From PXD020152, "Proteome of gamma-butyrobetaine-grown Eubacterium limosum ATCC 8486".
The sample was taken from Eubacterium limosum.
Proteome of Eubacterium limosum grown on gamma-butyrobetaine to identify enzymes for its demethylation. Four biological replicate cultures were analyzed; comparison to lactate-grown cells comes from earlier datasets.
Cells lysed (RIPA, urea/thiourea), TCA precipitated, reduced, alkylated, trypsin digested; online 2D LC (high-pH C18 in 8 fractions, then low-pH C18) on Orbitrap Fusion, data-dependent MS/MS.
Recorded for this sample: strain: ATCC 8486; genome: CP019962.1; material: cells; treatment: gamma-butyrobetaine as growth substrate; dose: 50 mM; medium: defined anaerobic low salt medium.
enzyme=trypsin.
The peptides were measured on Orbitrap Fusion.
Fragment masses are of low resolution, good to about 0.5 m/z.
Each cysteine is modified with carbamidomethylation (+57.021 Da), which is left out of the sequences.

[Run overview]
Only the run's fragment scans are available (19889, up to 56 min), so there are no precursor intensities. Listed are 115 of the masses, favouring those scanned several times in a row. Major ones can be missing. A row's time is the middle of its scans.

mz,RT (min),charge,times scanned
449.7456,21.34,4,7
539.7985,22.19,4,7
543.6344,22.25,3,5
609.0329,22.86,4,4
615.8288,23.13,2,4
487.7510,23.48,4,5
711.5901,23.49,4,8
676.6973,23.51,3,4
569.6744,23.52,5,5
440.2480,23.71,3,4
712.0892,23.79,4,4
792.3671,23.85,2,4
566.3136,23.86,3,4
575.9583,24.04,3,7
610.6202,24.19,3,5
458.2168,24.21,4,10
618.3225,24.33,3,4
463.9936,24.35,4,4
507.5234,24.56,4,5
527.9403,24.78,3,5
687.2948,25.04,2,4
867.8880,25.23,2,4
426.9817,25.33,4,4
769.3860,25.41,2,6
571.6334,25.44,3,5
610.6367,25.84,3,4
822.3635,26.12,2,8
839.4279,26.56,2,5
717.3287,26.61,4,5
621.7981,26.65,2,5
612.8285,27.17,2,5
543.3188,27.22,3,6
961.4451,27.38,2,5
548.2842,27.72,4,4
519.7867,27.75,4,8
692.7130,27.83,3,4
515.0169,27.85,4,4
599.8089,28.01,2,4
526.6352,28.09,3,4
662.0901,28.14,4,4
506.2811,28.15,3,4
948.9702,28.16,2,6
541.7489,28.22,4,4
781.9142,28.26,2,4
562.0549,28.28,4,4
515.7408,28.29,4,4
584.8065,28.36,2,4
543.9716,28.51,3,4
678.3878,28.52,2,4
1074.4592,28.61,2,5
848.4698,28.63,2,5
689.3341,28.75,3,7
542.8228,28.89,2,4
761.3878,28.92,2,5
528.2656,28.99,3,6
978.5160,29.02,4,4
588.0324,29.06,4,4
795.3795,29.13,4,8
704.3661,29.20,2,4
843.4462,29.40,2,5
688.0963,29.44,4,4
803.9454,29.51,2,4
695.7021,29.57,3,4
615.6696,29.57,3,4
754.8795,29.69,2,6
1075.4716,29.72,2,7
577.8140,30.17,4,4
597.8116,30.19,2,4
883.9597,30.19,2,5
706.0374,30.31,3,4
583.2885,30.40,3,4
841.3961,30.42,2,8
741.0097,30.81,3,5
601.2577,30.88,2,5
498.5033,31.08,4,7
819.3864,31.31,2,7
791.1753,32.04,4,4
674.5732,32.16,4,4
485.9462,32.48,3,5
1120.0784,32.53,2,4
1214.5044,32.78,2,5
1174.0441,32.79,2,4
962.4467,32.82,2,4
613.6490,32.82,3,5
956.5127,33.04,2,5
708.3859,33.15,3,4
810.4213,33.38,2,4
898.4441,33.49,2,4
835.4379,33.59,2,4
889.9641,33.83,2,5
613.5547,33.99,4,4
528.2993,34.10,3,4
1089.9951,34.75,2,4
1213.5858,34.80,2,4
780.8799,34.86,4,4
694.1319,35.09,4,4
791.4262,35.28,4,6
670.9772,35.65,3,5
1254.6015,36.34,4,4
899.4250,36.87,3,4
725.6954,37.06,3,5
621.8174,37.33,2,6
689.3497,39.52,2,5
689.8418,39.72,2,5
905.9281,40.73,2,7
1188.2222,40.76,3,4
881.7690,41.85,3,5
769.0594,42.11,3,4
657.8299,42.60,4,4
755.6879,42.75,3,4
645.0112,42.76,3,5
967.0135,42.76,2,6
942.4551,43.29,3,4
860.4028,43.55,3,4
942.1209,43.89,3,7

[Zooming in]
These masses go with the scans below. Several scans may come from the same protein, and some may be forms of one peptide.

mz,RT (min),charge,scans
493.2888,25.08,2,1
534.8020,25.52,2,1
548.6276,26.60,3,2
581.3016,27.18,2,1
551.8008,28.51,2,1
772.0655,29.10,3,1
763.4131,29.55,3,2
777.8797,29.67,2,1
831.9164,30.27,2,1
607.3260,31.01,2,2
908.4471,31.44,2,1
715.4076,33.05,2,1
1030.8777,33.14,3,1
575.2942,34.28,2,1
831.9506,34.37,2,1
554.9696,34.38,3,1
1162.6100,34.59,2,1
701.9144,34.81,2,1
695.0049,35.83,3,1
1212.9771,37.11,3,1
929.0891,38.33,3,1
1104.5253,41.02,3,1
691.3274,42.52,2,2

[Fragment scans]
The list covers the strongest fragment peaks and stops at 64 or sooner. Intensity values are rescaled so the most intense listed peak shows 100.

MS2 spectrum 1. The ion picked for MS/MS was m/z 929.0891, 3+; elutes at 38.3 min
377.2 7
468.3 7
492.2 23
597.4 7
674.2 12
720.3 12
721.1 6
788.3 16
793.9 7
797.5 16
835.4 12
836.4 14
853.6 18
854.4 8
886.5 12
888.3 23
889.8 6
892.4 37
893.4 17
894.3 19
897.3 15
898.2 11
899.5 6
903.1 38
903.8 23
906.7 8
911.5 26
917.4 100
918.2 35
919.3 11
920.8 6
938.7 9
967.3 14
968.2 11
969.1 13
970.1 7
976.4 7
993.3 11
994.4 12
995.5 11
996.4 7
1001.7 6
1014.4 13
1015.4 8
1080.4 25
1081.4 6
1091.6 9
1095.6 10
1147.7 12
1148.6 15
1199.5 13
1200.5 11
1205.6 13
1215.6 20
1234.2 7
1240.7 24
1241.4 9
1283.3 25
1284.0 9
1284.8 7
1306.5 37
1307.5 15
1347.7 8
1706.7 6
Proposed sequence: LQILEECGANAFMDLSTGDDIDAMR (prob. 0.99)
From: Phosphomethylpyrimidine synthase (B2M23_05585, A0AAC9QSP2)
Labelled peaks: 892.4 = y8, 1306.5 = b24(2+), 1080.4 = y10, 1240.7 = b23(2+), 492.2 = y4, 853.6 = b15(2+), 893.4 = y8 M+1, 897.3 = b16(2+), 1014.4 = b9, 1199.5 = b11, 720.3 = y6, 674.2 = b12(2+), 1147.7 = b21(2+), 835.4 = y7, 886.5 = b7 or y16(2+), 1200.5 = b11 M+1, 993.3 = y9, 938.7 = b17-H2O(2+), 1015.4 = b9 M+1, 793.9 = y14(2+), 597.4 = b5, 468.3 = b4, 377.2 = y3, 1081.4 = y10 M+1, 721.1 = y6 M+1

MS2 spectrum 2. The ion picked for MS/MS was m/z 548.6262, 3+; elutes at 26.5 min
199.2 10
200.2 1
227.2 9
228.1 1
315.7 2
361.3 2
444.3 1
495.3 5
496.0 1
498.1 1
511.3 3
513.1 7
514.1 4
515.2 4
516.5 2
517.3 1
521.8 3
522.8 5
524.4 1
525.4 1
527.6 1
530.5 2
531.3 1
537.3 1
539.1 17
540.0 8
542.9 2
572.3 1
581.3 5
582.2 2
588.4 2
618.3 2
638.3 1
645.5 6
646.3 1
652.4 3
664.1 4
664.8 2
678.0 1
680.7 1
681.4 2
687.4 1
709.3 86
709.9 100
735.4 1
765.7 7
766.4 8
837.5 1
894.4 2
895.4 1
Proposed sequence: LLGANVETIDKAEDR (prob. 0.99)
From: Carbamoyl phosphate synthase large chain (carB, A0AAC9QTF9)
Labelled peaks: 709.3 = y13(2+), 539.1 = y9(2+), 199.2 = a2, 227.2 = b2, 645.5 = y11(2+)

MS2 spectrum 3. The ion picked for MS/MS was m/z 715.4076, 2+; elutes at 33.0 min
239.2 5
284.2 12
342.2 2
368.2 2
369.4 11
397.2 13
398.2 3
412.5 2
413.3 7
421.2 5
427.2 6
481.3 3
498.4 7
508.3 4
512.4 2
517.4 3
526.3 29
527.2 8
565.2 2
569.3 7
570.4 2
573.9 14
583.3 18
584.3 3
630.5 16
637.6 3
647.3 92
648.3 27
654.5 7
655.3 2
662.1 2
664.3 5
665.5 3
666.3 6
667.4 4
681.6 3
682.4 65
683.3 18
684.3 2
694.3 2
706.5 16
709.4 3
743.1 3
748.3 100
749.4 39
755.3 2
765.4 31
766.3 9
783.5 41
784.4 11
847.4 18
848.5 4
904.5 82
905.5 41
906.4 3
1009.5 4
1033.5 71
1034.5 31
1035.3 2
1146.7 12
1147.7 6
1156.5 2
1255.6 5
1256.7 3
Proposed sequence: VALIEGVTPEFVR (prob. 0.99)
From: Phosphomethylpyrimidine synthase (B2M23_05585, A0AAC9QSP2)
Labelled peaks: 748.3 = y6, 647.3 = y5, 904.5 = y8, 1033.5 = y9, 682.4 = b7, 905.5 = y8 M+1, 783.5 = b8, 749.4 = y6 M+1, 765.4 = b8-H2O, 1034.5 = y9 M+1, 526.3 = b5, 648.3 = y5 M+1, 583.3 = b6, 847.4 = y7, 683.3 = b7 M+1, 706.5 = precursor-H2O(2+), 630.5 = y11(2+), 573.9 = y10(2+), 397.2 = b4, 284.2 = b3, 1146.7 = y10, 369.4 = a4, 784.4 = b8 M+1, 766.3 = b8-H2O M+1, 527.2 = b5 M+1, 498.4 = a5, 1147.7 = y10 M+1, 421.2 = y3, 664.3 = b7-H2O, 1255.6 = b12, 1009.5 = b10, 848.5 = y7 M+1, 517.4 = y9(2+), 1256.7 = b12 M+1, 584.3 = b6 M+1, 398.2 = b4 M+1, 1156.5 = b11

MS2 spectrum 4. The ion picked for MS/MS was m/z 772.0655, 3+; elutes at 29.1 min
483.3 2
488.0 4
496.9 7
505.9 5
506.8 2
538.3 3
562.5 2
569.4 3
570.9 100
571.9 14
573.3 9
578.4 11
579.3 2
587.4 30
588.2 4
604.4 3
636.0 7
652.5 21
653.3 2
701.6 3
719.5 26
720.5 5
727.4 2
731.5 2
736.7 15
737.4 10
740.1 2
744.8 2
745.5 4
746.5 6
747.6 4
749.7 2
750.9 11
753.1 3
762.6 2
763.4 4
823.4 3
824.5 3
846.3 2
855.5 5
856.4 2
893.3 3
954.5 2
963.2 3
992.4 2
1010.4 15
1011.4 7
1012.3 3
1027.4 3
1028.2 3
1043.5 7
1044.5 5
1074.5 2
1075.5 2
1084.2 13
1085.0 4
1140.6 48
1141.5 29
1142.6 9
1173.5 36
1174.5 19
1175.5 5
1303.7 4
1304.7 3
Proposed sequence: AGVHSGDSISVYPPQTLSQEIK with an M+1 precursor (prob. 0.90)
From: Carbamoyl phosphate synthase large chain (carB, A0AAC9QTF9)
Labelled peaks: 570.9 = y10(2+), 1140.6 = y10, 1173.5 = b12, 587.4 = b12(2+), 1141.5 = y10 M+1, 652.5 = y11(2+), 1174.5 = b12 M+1, 736.7 = y13-H2O(2+) or y13-NH3(2+), 1010.4 = b11, 1084.2 = b21(2+) or y20-H2O(2+), 578.4 = b12-H2O(2+), 636.0 = b13(2+), 1011.4 = b11 M+1, 855.5 = b17(2+), 505.9 = b11(2+), 1303.7 = y11, 745.5 = y13(2+), 604.4 = y5, 1304.7 = y11 M+1, 1027.4 = b20(2+), 893.3 = b10-H2O

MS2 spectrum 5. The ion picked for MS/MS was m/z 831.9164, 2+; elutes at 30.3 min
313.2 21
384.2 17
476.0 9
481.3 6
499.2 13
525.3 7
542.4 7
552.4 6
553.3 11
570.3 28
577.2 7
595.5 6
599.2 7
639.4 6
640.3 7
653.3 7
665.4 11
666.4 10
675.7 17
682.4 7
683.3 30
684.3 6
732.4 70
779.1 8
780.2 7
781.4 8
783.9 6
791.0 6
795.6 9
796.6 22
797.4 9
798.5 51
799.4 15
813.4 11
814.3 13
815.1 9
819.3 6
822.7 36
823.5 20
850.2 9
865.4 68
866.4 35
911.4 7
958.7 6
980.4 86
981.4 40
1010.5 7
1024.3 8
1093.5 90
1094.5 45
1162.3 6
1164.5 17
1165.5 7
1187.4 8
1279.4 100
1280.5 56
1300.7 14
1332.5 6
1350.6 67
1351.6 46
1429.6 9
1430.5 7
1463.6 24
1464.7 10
Proposed sequence: AQIAN[Deamidated]ALDPEYLESK (prob. 0.99)
From: Phosphomethylpyrimidine synthase (B2M23_05585, A0AAC9QSP2)
Labelled peaks: 1279.4 = y11, 1093.5 = y9, 980.4 = y8, 732.4 = y13(2+), 865.4 = y7, 1350.6 = y12, 1280.5 = y11 M+1, 798.5 = b8, 1351.6 = y12 M+1, 1094.5 = y9 M+1, 981.4 = y8 M+1, 822.7 = precursor-H2O(2+), 866.4 = y7 M+1, 683.3 = b7, 570.3 = b6, 1463.6 = y13, 796.6 = y14(2+), 313.2 = b3, 675.7 = y12(2+), 1164.5 = y10, 384.2 = b4, 799.4 = b8 M+1, 1300.7 = b12, 499.2 = b5, 665.4 = b7-H2O, 553.3 = b6-NH3, 1464.7 = y13 M+1, 1429.6 = b13, 1187.4 = b11, 781.4 = b8-NH3, 1024.3 = b10, 640.3 = y11(2+), 1430.5 = b13 M+1, 542.4 = a6, 1165.5 = y10 M+1, 639.4 = y5, 552.4 = b6-H2O, 684.3 = b7 M+1, 481.3 = b5-H2O, 1332.5 = y12-H2O

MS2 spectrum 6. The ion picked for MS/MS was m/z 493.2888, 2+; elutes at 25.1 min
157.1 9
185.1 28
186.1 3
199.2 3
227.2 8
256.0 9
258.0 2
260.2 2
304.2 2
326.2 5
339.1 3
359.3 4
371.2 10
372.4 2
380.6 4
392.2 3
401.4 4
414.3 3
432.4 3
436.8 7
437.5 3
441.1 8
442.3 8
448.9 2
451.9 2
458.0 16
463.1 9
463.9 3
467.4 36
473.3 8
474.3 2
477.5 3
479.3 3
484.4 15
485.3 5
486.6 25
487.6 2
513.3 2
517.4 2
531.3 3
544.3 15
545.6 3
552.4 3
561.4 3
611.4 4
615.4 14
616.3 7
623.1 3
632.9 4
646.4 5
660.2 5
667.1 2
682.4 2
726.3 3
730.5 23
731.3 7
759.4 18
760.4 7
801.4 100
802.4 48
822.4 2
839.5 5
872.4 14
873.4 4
Proposed sequence: IAADAANVLK (prob. 0.99)
From: Phosphomethylpyrimidine synthase (B2M23_05585, A0AAC9QSP2)
Labelled peaks: 801.4 = y8, 802.4 = y8 M+1, 185.1 = b2, 730.5 = y7, 544.3 = y5, 484.4 = precursor-H2O(2+), 615.4 = y6, 872.4 = y9, 371.2 = b4, 157.1 = a2, 256.0 = b3, 473.3 = y4, 442.3 = b5, 616.3 = y6 M+1, 731.3 = y7 M+1, 839.5 = b9, 873.4 = y9 M+1, 359.3 = y3, 726.3 = b8, 513.3 = b6, 822.4 = b9-NH3, 474.3 = y4 M+1, 260.2 = y2

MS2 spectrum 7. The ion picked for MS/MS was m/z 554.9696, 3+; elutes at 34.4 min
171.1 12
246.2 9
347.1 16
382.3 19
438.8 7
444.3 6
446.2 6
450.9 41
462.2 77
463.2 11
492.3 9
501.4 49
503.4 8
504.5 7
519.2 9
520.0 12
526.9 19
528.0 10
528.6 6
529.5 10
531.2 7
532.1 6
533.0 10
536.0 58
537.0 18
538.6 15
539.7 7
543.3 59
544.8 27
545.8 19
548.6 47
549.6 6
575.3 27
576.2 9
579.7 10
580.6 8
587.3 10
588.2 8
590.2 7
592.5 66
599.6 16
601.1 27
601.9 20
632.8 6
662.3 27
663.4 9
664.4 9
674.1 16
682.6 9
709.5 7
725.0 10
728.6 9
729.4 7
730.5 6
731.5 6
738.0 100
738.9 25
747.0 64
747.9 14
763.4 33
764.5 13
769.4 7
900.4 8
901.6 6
Proposed sequence: AVESSISLLTSLDTAR (prob. 0.99)
From: Carbamoyl phosphate synthase large chain (carB, A0AAC9QTF9)
Labelled peaks: 738.0 = y14-H2O(2+), 462.2 = y4, 592.5 = b12-H2O(2+), 747.0 = y14(2+), 536.0 = b11-H2O(2+), 501.4 = b10(2+), 450.9 = b9(2+), 763.4 = y7, 544.8 = b11(2+), 575.3 = y5, 662.3 = y6, 382.3 = y7(2+), 347.1 = y3, 764.5 = y7 M+1, 171.1 = b2, 463.2 = y4 M+1, 587.3 = b6, 682.6 = y13(2+), 576.2 = y5 M+1, 492.3 = b10-H2O(2+), 663.4 = y6 M+1, 246.2 = y2, 900.4 = b9, 709.5 = b14(2+), 438.8 = y8(2+), 769.4 = b8-H2O, 446.2 = a5, 444.3 = y4-H2O

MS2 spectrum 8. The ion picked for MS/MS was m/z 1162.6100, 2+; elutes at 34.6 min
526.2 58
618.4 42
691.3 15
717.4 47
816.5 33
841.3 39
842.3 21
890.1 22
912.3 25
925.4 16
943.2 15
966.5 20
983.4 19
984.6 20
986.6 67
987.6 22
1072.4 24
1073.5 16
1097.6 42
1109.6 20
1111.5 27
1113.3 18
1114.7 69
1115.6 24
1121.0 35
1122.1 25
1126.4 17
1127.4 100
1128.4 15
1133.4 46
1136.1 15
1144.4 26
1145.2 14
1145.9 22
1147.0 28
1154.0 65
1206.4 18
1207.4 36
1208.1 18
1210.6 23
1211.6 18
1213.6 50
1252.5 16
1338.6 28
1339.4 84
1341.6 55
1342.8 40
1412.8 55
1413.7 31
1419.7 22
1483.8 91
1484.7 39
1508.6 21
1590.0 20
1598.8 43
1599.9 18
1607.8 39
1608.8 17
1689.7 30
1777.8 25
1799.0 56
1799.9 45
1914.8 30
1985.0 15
Proposed sequence: PGANADSLDAAQVQGLVVAGELTK (prob. 0.99)
From: Phosphomethylpyrimidine synthase (B2M23_05585, A0AAC9QSP2)
Labelled peaks: 1483.8 = y15, 1114.7 = y11, 986.6 = y10, 1154.0 = precursor-H2O(2+), 526.2 = b6, 1799.0 = y18, 1412.8 = y14, 1341.6 = y13, 1213.6 = y12, 717.4 = y7, 1799.9 = y18 M+1, 1598.8 = y16, 618.4 = y6, 1097.6 = y11-NH3, 1342.8 = y13 M+1, 1484.7 = y15 M+1, 1607.8 = b17, 841.3 = b9, 816.5 = y8, 1413.7 = y14 M+1, 1338.6 = b14, 1111.5 = b12, 912.3 = b10, 1777.8 = b19, 1115.6 = y11 M+1, 1210.6 = b13, 987.6 = y10 M+1, 1508.6 = b16, 842.3 = b9 M+1, 966.5 = b11-NH3, 983.4 = b11, 1599.9 = y16 M+1, 1211.6 = b13 M+1, 1608.8 = b17 M+1, 1985.0 = y20

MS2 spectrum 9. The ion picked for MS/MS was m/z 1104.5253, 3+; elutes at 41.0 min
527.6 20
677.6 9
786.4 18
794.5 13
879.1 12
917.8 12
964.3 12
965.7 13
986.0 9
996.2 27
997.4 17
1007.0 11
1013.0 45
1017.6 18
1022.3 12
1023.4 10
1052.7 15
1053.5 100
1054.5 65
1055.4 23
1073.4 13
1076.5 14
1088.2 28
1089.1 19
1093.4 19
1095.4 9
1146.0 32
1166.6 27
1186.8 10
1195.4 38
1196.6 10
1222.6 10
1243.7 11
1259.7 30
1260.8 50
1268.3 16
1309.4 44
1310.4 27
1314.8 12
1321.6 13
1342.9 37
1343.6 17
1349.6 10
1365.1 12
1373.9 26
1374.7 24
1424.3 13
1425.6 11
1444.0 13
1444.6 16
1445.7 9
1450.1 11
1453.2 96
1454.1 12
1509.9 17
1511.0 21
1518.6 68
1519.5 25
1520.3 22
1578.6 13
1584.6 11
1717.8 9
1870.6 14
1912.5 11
Proposed sequence: YLMGTEVEVDAICDGTDYLIPGIMEHIEK (prob. 0.90)
From: Carbamoyl phosphate synthase large chain (carB, A0AAC9QTF9)
Labelled peaks: 1053.5 = y9, 1518.6 = y27(2+) or b27(2+), 1054.5 = y9 M+1, 1309.4 = y23(2+), 1195.4 = y21(2+), 1146.0 = y20(2+), 1259.7 = y22(2+), 1088.2 = y19(2+), 996.2 = y17(2+), 1166.6 = y10, 1373.9 = y24(2+), 786.4 = y6, 1052.7 = y18(2+), 1073.4 = b19(2+), 1321.6 = b12, 794.5 = b7, 1578.6 = b14-H2O, 1424.3 = y25(2+), 1022.3 = b9

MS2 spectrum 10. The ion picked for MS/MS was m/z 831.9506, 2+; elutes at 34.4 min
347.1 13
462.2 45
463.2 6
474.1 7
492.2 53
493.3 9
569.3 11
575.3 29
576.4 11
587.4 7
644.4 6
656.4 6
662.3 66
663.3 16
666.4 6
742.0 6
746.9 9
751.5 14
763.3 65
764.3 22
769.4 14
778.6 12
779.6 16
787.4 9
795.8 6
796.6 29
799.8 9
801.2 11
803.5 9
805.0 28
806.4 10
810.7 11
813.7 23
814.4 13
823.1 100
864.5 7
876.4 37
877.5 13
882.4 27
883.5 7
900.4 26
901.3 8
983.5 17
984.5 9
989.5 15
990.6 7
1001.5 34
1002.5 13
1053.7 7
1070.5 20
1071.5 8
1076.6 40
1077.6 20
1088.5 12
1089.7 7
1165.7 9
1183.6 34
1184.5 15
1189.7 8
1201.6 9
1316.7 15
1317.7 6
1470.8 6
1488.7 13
The same neutral mass as scan 7, at another charge and at about the same time. Recurring here: that scan's b6, b9, y3, y4, y5, y6, y7 and y14(2+).
Proposed sequence: AVESSISLLTSLDTAR (prob. 0.99)
From: Carbamoyl phosphate synthase large chain (carB, A0AAC9QTF9)
Labelled peaks: 823.1 = precursor-H2O(2+), 662.3 = y6, 763.3 = y7, 462.2 = y4, 1076.6 = y10, 876.4 = y8, 1001.5 = b10, 1183.6 = b12-H2O, 575.3 = y5, 796.6 = y15(2+), 882.4 = b9-H2O, 900.4 = b9, 764.3 = y7 M+1, 1070.5 = b11-H2O, 1077.6 = y10 M+1, 983.5 = b10-H2O, 663.3 = y6 M+1, 989.5 = y9, 1184.5 = b12-H2O M+1, 1316.7 = b13, 769.4 = b8-H2O, 1002.5 = b10 M+1, 1488.7 = b15, 877.5 = y8 M+1, 347.1 = y3, 1088.5 = b11, 569.3 = b6-H2O, 576.4 = y5 M+1, 984.5 = b10-H2O M+1, 746.9 = y14(2+), 787.4 = b8, 1201.6 = b12, 1189.7 = y11, 901.3 = b9 M+1, 1071.5 = b11-H2O M+1, 474.1 = b5, 587.4 = b6, 990.6 = y9 M+1, 883.5 = b9-H2O M+1, 1089.7 = b11 M+1, 656.4 = b7-H2O, 1470.8 = b15-H2O, 1317.7 = b13 M+1, 644.4 = y6-H2O, 463.2 = y4 M+1

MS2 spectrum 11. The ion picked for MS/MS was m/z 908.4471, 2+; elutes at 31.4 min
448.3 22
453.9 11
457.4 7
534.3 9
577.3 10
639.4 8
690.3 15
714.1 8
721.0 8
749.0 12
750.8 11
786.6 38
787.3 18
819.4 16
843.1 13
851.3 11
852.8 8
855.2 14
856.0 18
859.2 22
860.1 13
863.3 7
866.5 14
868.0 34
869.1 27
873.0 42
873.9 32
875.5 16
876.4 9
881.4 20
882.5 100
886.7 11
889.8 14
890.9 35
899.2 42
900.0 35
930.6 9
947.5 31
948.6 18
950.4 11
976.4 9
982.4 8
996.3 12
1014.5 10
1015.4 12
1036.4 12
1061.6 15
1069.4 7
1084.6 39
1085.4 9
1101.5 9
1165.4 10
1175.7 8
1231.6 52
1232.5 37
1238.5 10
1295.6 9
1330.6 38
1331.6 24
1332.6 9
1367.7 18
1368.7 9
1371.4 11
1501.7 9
Proposed sequence: NEAGIVFHQELESWR with an M+1 precursor (prob. 0.90)
From: Anaerobic sulfite reductase subunit AsrB (asrB, A0AAC9W424)
Labelled peaks: 1231.6 = y9, 899.2 = precursor-H2O(2+), 1084.6 = y8, 1330.6 = y10, 786.6 = y13(2+), 1232.5 = y9 M+1, 947.5 = y7, 1331.6 = y10 M+1, 448.3 = y3, 948.6 = y7 M+1, 1367.7 = b12, 819.4 = y6, 690.3 = y5, 1238.5 = b11, 577.3 = y4, 1368.7 = b12 M+1, 1085.4 = y8 M+1, 457.4 = a5

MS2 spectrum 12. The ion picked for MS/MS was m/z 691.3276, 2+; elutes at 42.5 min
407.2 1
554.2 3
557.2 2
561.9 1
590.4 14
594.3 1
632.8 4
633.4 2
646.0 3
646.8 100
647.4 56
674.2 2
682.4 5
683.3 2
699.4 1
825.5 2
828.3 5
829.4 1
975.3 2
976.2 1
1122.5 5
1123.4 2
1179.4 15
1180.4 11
Proposed sequence: CPADIAAEFFGIA (prob. 0.90)
From: Phosphomethylpyrimidine synthase (B2M23_05585, A0AAC9QSP2)
Labelled peaks: 1179.4 = b11, 1180.4 = b11 M+1, 828.3 = b8, 1122.5 = b10, 554.2 = y5, 975.3 = b9, 1123.4 = b10 M+1, 407.2 = y4, 829.4 = b8 M+1, 976.2 = b9 M+1, 699.4 = b7

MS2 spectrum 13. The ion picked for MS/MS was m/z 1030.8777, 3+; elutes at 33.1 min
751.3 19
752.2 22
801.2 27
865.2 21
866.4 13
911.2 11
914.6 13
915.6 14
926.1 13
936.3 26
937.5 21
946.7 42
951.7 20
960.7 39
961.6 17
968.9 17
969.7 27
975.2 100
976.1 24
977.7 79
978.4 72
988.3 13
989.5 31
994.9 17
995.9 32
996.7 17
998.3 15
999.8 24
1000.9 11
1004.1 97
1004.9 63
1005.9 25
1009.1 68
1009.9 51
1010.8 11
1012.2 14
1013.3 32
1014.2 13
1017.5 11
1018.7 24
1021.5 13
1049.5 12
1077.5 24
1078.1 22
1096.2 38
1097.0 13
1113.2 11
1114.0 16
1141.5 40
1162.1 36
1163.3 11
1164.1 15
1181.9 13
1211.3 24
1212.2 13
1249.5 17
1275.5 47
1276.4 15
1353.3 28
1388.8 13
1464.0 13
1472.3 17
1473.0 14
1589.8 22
Proposed sequence: ALEAGVQVMIEGPGHVPLNQIATTM[Oxidation]QLQK with an M+1 precursor (prob. 0.95)
From: Phosphomethylpyrimidine synthase (B2M23_05585, A0AAC9QSP2)
Labelled peaks: 975.2 = y18(2+), 1275.5 = y23(2+), 946.7 = y17(2+), 1141.5 = b11, 1096.2 = y20(2+), 1353.3 = y25(2+), 801.2 = y14(2+), 936.3 = y8, 1077.5 = b21(2+), 1211.3 = y22(2+), 751.3 = b8-NH3 or y13(2+), 1472.3 = b28(2+), 1388.8 = y26(2+), 1049.5 = y9, 1113.2 = b22(2+)

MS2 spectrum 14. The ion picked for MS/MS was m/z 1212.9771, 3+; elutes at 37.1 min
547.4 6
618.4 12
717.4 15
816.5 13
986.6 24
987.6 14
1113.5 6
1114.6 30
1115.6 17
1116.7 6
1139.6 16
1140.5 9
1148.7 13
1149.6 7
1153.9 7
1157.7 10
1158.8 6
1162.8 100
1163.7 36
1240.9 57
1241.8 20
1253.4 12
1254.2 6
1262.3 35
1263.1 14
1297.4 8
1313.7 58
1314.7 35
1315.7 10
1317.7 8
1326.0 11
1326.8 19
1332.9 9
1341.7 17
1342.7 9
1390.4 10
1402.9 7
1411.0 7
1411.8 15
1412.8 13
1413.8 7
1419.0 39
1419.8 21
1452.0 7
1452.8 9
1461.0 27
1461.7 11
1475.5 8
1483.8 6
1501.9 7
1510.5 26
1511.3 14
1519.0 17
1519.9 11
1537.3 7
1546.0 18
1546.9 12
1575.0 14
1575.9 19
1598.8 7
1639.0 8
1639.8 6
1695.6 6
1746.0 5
Compared with scan 8, this peptide measures about 1312.70 Da heavier. Recurring here: scan 8's y6, y7, y8, y10, y13, y14, y15 and y16.
Proposed sequence: ATDTVLSIGDAIRPGANADSLDAAQVQGLVVAGELTK (prob. 0.99)
From: Phosphomethylpyrimidine synthase (B2M23_05585, A0AAC9QSP2)
Labelled peaks: 1162.8 = y24(2+), 1313.7 = b13, 1240.9 = y25(2+), 1419.0 = y29(2+), 1262.3 = b26(2+), 1314.7 = b13 M+1, 1114.6 = y11 or y23(2+), 1461.0 = b30(2+), 1510.5 = b31(2+), 986.6 = y10, 1546.0 = b32(2+), 1341.7 = y13, 1519.0 = y31(2+), 1139.6 = b12-H2O or b24-H2O(2+), 717.4 = y7, 987.6 = y10 M+1, 1148.7 = b24(2+), 1412.8 = y14, 816.5 = y8, 618.4 = y6, 1253.4 = b26-H2O(2+), 1326.0 = b27(2+), 1157.7 = b12, 1390.4 = y28(2+), 1332.9 = y27(2+), 1342.7 = y13 M+1, 1475.5 = y30(2+), 1297.4 = y26(2+), 1639.0 = b34(2+), 1598.8 = y16, 1413.8 = y14 M+1, 547.4 = y5, 1483.8 = y15, 1158.8 = b12 M+1, 1695.6 = b35(2+), 1746.0 = b36(2+)

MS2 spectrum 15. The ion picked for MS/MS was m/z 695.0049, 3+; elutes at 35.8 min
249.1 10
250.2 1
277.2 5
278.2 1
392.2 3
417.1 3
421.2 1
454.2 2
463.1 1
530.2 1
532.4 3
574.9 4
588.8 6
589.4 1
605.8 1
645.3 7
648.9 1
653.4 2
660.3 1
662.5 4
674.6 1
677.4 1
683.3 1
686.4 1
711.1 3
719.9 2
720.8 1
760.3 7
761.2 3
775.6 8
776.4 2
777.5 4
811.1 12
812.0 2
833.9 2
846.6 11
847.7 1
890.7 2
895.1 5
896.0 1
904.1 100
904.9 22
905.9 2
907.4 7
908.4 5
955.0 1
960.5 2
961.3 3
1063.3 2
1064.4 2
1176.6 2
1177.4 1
Proposed sequence: YIDAAEDRELFDDLLER (prob. 0.99)
From: Carbamoyl phosphate synthase large chain (carB, A0AAC9QTF9)
Labelled peaks: 904.1 = y15(2+), 811.1 = y13(2+), 846.6 = y14(2+), 249.1 = a2, 775.6 = y12(2+), 907.4 = y7, 645.3 = y5, 588.8 = b10(2+), 277.2 = b2, 908.4 = y7 M+1, 895.1 = y15-H2O(2+), 777.5 = b13(2+), 662.5 = b11(2+), 532.4 = b9(2+), 392.2 = b3, 417.1 = y3, 1176.6 = b10, 454.2 = y7(2+), 719.9 = b12(2+), 1063.3 = b9, 833.9 = b14(2+), 1177.4 = b10 M+1

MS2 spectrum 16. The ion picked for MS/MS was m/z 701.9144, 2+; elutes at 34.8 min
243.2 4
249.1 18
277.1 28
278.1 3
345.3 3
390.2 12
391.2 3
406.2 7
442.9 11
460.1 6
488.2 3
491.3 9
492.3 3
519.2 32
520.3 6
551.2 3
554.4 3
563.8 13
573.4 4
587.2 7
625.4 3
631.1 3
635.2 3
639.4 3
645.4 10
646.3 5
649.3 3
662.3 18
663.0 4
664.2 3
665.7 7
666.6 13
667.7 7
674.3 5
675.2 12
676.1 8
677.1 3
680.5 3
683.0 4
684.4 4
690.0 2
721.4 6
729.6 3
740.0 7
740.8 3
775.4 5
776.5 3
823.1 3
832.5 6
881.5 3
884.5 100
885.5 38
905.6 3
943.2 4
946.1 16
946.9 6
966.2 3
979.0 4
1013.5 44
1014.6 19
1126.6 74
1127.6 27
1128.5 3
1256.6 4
Proposed sequence: IYIEPLTLDVVK (prob. 0.99)
From: Carbamoyl phosphate synthase large chain (carB, A0AAC9QTF9)
Labelled peaks: 884.5 = y8, 1126.6 = y10, 1013.5 = y9, 885.5 = y8 M+1, 519.2 = b4, 277.1 = b2, 1127.6 = y10 M+1, 1014.6 = y9 M+1, 249.1 = a2, 563.8 = y10(2+), 390.2 = b3, 442.9 = y8(2+), 645.4 = y11(2+), 491.3 = a4, 520.3 = b4 M+1, 674.3 = y6, 573.4 = y5, 1256.6 = b11, 345.3 = y3, 391.2 = b3 M+1

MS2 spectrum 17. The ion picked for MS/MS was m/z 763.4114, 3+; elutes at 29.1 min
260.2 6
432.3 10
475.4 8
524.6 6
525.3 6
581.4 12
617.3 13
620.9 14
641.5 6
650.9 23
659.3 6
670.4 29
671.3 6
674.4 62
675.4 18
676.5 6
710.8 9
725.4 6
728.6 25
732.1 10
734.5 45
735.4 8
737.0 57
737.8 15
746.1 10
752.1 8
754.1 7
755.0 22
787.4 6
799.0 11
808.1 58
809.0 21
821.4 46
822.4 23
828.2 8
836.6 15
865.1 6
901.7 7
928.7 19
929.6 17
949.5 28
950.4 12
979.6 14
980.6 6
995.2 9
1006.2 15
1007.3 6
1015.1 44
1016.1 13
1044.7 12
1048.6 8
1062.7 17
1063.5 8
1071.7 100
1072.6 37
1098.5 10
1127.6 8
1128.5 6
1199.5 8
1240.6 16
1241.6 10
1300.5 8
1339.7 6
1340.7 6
Proposed sequence: SIVETEKPDGAIVQFGGQTAIK (prob. 0.99)
From: Carbamoyl phosphate synthase large chain (carB, A0AAC9QTF9)
Labelled peaks: 1071.7 = b21(2+), 674.4 = y7, 808.1 = b15(2+), 821.4 = y8, 734.5 = b14(2+) or y21(3+), 1015.1 = b20(2+), 670.4 = b13(2+), 949.5 = y9, 822.4 = y8 M+1, 675.4 = y7 M+1, 1062.7 = b21-H2O(2+), 1240.6 = b12, 836.6 = b16(2+), 1006.2 = b20-H2O(2+), 620.9 = b12(2+) or y18(3+), 979.6 = b19(2+), 617.3 = y6, 581.4 = y11(2+), 1044.7 = y20(2+), 950.4 = y9 M+1, 799.0 = b15-H2O(2+), 432.3 = y4, 1241.6 = b12 M+1, 995.2 = y19(2+), 1127.6 = b11, 475.4 = y9(2+), 1048.6 = y10, 787.4 = b7, 260.2 = y2, 725.4 = b14-H2O(2+), 865.1 = b17(2+), 1339.7 = b13, 1340.7 = b13 M+1, 659.3 = b6, 1128.5 = b11 M+1

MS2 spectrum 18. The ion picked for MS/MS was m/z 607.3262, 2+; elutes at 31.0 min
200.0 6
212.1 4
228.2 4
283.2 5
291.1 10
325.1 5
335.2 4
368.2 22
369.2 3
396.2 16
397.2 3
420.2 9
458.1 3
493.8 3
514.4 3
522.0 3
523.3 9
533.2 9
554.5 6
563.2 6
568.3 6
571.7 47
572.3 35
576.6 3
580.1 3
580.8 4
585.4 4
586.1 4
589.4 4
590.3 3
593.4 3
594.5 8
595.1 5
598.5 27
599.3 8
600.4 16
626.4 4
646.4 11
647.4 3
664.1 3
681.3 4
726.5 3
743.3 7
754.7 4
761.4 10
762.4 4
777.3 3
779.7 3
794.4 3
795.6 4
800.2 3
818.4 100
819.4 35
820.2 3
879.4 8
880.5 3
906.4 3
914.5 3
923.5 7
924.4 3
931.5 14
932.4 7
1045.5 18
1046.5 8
Proposed sequence: APNIGDLLESGK (prob. 0.99)
From: Carbamoyl phosphate synthase large chain (carB, A0AAC9QTF9)
Labelled peaks: 818.4 = y8, 571.7 = y11(2+), 819.4 = y8 M+1, 598.5 = precursor-H2O(2+), 368.2 = a4, 1045.5 = y10, 396.2 = b4, 931.5 = y9, 646.4 = y6, 761.4 = y7, 291.1 = y3, 533.2 = y5, 420.2 = y4, 523.3 = y10(2+), 1046.5 = y10 M+1, 932.4 = y9 M+1, 923.5 = b9, 743.3 = y7-H2O, 568.3 = b6, 283.2 = b3, 681.3 = b7, 762.4 = y7 M+1, 794.4 = b8, 906.4 = b9-NH3, 914.5 = y9-NH3, 777.3 = b8-NH3, 397.2 = b4 M+1, 647.4 = y6 M+1, 924.4 = b9 M+1

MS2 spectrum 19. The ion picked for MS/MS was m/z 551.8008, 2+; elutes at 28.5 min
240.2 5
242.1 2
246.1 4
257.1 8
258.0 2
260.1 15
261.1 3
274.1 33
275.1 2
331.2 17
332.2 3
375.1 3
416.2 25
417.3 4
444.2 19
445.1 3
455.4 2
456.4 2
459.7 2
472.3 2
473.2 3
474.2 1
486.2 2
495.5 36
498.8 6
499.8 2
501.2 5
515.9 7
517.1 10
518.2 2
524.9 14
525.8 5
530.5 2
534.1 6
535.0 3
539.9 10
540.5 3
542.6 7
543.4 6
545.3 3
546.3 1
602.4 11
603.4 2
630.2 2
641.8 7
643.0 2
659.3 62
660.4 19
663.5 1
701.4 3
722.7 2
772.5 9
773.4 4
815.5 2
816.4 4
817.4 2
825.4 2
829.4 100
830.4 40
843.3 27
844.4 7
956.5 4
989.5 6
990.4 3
Proposed sequence: ICGIGGGLDIK (prob. 0.99)
From: Phosphomethylpyrimidine synthase (B2M23_05585, A0AAC9QSP2)
Labelled peaks: 829.4 = y9, 659.3 = y7, 830.4 = y9 M+1, 495.5 = y10(2+), 274.1 = b2, 843.3 = b9, 416.2 = a4, 660.4 = y7 M+1, 444.2 = b4, 331.2 = b3, 260.1 = y2, 602.4 = y6, 772.5 = y8, 257.1 = b2-NH3, 844.4 = b9 M+1, 989.5 = y10, 501.2 = b5, 956.5 = b10, 246.1 = a2, 773.4 = y8 M+1, 545.3 = y5, 990.4 = y10 M+1, 445.1 = b4 M+1, 375.1 = y3, 603.4 = y6 M+1, 825.4 = b9-H2O

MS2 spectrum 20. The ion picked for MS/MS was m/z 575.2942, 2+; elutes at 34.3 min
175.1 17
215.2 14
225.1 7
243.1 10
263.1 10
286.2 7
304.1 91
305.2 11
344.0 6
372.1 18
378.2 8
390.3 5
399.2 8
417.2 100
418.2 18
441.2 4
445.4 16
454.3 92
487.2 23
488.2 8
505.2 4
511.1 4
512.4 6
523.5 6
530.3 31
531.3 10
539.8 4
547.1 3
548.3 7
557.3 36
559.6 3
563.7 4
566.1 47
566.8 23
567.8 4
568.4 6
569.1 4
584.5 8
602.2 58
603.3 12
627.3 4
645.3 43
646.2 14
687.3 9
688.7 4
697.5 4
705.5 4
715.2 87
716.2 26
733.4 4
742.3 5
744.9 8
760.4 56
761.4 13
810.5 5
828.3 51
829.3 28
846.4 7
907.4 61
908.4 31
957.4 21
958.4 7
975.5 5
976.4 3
Relative to scan 15, this peptide measures about 933.42 Da lighter. The peaks in common include that scan's y3, y5, y7 and y7(2+). Moved by the same mass: scan 15's b10 to 243.1 (b2 here).
Proposed sequence: ELFDDLLER (prob. 0.99)
From: Carbamoyl phosphate synthase large chain (carB, A0AAC9QTF9)
Labelled peaks: 417.2 = y3, 454.3 = y7(2+), 304.1 = y2, 907.4 = y7, 602.2 = b5-H2O, 760.4 = y6, 566.1 = precursor-H2O(2+), 645.3 = y5, 530.3 = y4, 908.4 = y7 M+1, 487.2 = b4-H2O, 957.4 = b8-H2O, 418.2 = y3 M+1, 372.1 = b3-H2O, 175.1 = y1, 445.4 = y7-H2O(2+), 215.2 = a2, 646.2 = y5 M+1, 761.4 = y6 M+1, 603.3 = b5-H2O M+1, 243.1 = b2, 531.3 = y4 M+1, 488.2 = b4-H2O M+1, 399.2 = y3-H2O, 286.2 = y2-H2O, 846.4 = b7, 958.4 = b8-H2O M+1, 225.1 = b2-H2O, 390.3 = b3, 742.3 = y6-H2O, 975.5 = b8, 627.3 = y5-H2O, 733.4 = b6, 505.2 = b4, 976.4 = b8 M+1

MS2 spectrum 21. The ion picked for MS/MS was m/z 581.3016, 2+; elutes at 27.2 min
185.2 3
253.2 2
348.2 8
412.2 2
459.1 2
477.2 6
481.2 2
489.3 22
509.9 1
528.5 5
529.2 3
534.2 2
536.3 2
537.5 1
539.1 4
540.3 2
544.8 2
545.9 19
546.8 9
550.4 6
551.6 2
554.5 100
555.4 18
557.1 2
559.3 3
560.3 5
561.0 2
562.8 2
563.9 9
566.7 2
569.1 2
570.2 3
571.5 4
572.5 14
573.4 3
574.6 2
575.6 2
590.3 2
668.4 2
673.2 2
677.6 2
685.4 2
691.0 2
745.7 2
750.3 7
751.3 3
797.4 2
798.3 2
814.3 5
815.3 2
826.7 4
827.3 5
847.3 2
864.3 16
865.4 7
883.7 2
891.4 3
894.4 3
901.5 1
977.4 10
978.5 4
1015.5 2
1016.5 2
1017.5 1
Proposed sequence: ALLNCLESNK (prob. 0.99)
From: Carbamoyl phosphate synthase large chain (carB, A0AAC9QTF9)
Labelled peaks: 489.3 = y8(2+), 545.9 = y9(2+), 864.3 = y7, 572.5 = precursor-H2O(2+), 977.4 = y8, 348.2 = y3, 865.4 = y7 M+1, 750.3 = y6, 477.2 = y4, 814.3 = b7, 978.5 = y8 M+1, 185.2 = b2, 751.3 = y6 M+1, 590.3 = y5, 797.4 = b7-NH3, 412.2 = b4, 668.4 = b6-NH3, 815.3 = b7 M+1

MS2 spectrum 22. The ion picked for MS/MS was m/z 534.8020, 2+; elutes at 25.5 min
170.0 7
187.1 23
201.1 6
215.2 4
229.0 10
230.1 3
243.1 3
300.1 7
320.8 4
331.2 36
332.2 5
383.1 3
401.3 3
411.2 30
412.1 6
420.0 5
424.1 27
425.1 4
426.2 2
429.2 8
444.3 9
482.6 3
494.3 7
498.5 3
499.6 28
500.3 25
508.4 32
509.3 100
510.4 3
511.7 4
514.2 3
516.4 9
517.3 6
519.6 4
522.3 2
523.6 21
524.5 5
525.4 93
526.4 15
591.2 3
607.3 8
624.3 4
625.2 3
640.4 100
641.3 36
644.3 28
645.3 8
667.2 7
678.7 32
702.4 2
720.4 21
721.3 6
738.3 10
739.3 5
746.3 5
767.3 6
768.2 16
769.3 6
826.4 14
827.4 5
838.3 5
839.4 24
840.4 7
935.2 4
Proposed sequence: EIGEPVIPSK (prob. 0.99)
From: Carbamoyl phosphate synthase large chain (carB, A0AAC9QTF9)
Labelled peaks: 640.4 = y6, 525.4 = precursor-H2O(2+), 331.2 = y3, 641.3 = y6 M+1, 411.2 = b4-H2O, 720.4 = b7-H2O, 826.4 = y8, 738.3 = b7, 444.3 = y4, 429.2 = b4, 607.3 = b6-H2O, 300.1 = b3, 721.3 = b7-H2O M+1, 412.1 = b4-H2O M+1, 827.4 = y8 M+1, 739.3 = b7 M+1, 215.2 = a2, 320.8 = y6(2+), 243.1 = b2

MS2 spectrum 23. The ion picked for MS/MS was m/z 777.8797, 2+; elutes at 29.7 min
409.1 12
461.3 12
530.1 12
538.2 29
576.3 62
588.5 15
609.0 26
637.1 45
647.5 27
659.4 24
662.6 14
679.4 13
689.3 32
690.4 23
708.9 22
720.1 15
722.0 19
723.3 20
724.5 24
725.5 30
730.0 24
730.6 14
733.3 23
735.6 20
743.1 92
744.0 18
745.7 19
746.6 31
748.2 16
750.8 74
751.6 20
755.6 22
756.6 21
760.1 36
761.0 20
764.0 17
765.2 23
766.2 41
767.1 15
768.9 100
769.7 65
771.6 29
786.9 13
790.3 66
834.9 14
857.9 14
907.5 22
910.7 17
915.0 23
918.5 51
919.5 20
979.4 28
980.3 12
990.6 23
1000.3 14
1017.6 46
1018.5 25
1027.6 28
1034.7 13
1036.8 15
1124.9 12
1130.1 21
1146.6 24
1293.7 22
Proposed sequence: unknown

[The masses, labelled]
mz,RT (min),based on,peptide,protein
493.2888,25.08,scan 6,IAADAANVLK,Phosphomethylpyrimidine synthase (A0AAC9QSP2)
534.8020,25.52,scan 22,EIGEPVIPSK,carB
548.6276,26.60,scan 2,LLGANVETIDKAEDR,carB
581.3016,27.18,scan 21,ALLNCLESNK,carB
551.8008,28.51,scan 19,ICGIGGGLDIK,Phosphomethylpyrimidine synthase (A0AAC9QSP2)
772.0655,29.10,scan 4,AGVHSGDSISVYPPQTLSQEIK with an M+1 precursor,carB
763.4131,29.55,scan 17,SIVETEKPDGAIVQFGGQTAIK,carB
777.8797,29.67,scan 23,unknown,-
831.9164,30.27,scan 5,AQIAN[Deamidated]ALDPEYLESK,Phosphomethylpyrimidine synthase (A0AAC9QSP2)
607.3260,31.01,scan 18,APNIGDLLESGK,carB
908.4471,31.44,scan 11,NEAGIVFHQELESWR with an M+1 precursor,asrB
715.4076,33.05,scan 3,VALIEGVTPEFVR,Phosphomethylpyrimidine synthase (A0AAC9QSP2)
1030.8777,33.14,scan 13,ALEAGVQVMIEGPGHVPLNQIATTM[Oxidation]QLQK with an M+1 precursor,Phosphomethylpyrimidine synthase (A0AAC9QSP2)
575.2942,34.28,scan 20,ELFDDLLER,carB
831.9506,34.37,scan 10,AVESSISLLTSLDTAR,carB
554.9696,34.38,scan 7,AVESSISLLTSLDTAR,carB
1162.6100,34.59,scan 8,PGANADSLDAAQVQGLVVAGELTK,Phosphomethylpyrimidine synthase (A0AAC9QSP2)
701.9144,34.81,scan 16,IYIEPLTLDVVK,carB
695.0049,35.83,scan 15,YIDAAEDRELFDDLLER,carB
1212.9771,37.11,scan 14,ATDTVLSIGDAIRPGANADSLDAAQVQGLVVAGELTK,Phosphomethylpyrimidine synthase (A0AAC9QSP2)
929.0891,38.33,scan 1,LQILEECGANAFMDLSTGDDIDAMR,Phosphomethylpyrimidine synthase (A0AAC9QSP2)
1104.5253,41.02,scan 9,YLMGTEVEVDAICDGTDYLIPGIMEHIEK,carB
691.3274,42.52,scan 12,CPADIAAEFFGIA,Phosphomethylpyrimidine synthase (A0AAC9QSP2)

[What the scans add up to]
- Scans 1, 3, 5, 6, 8, 12, 13, 14 and 19: 9 peptides of Phosphomethylpyrimidine synthase (B2M23_05585, A0AAC9QSP2). These scans cover residues 19-31, 52-62, 83-107, 217-253, 255-283, 351-360, 383-397 and 415-427 of its 427 residues.
- Scans 2, 4, 7, 9, 10, 15, 16, 17, 18, 20, 21 and 22: 11 peptides of Carbamoyl phosphate synthase large chain (carB, A0AAC9QTF9). These scans cover residues 64-75, 115-129, 138-147, 623-644, 663-679, 750-800, 994-1005 and 1030-1055 of its 1068 residues.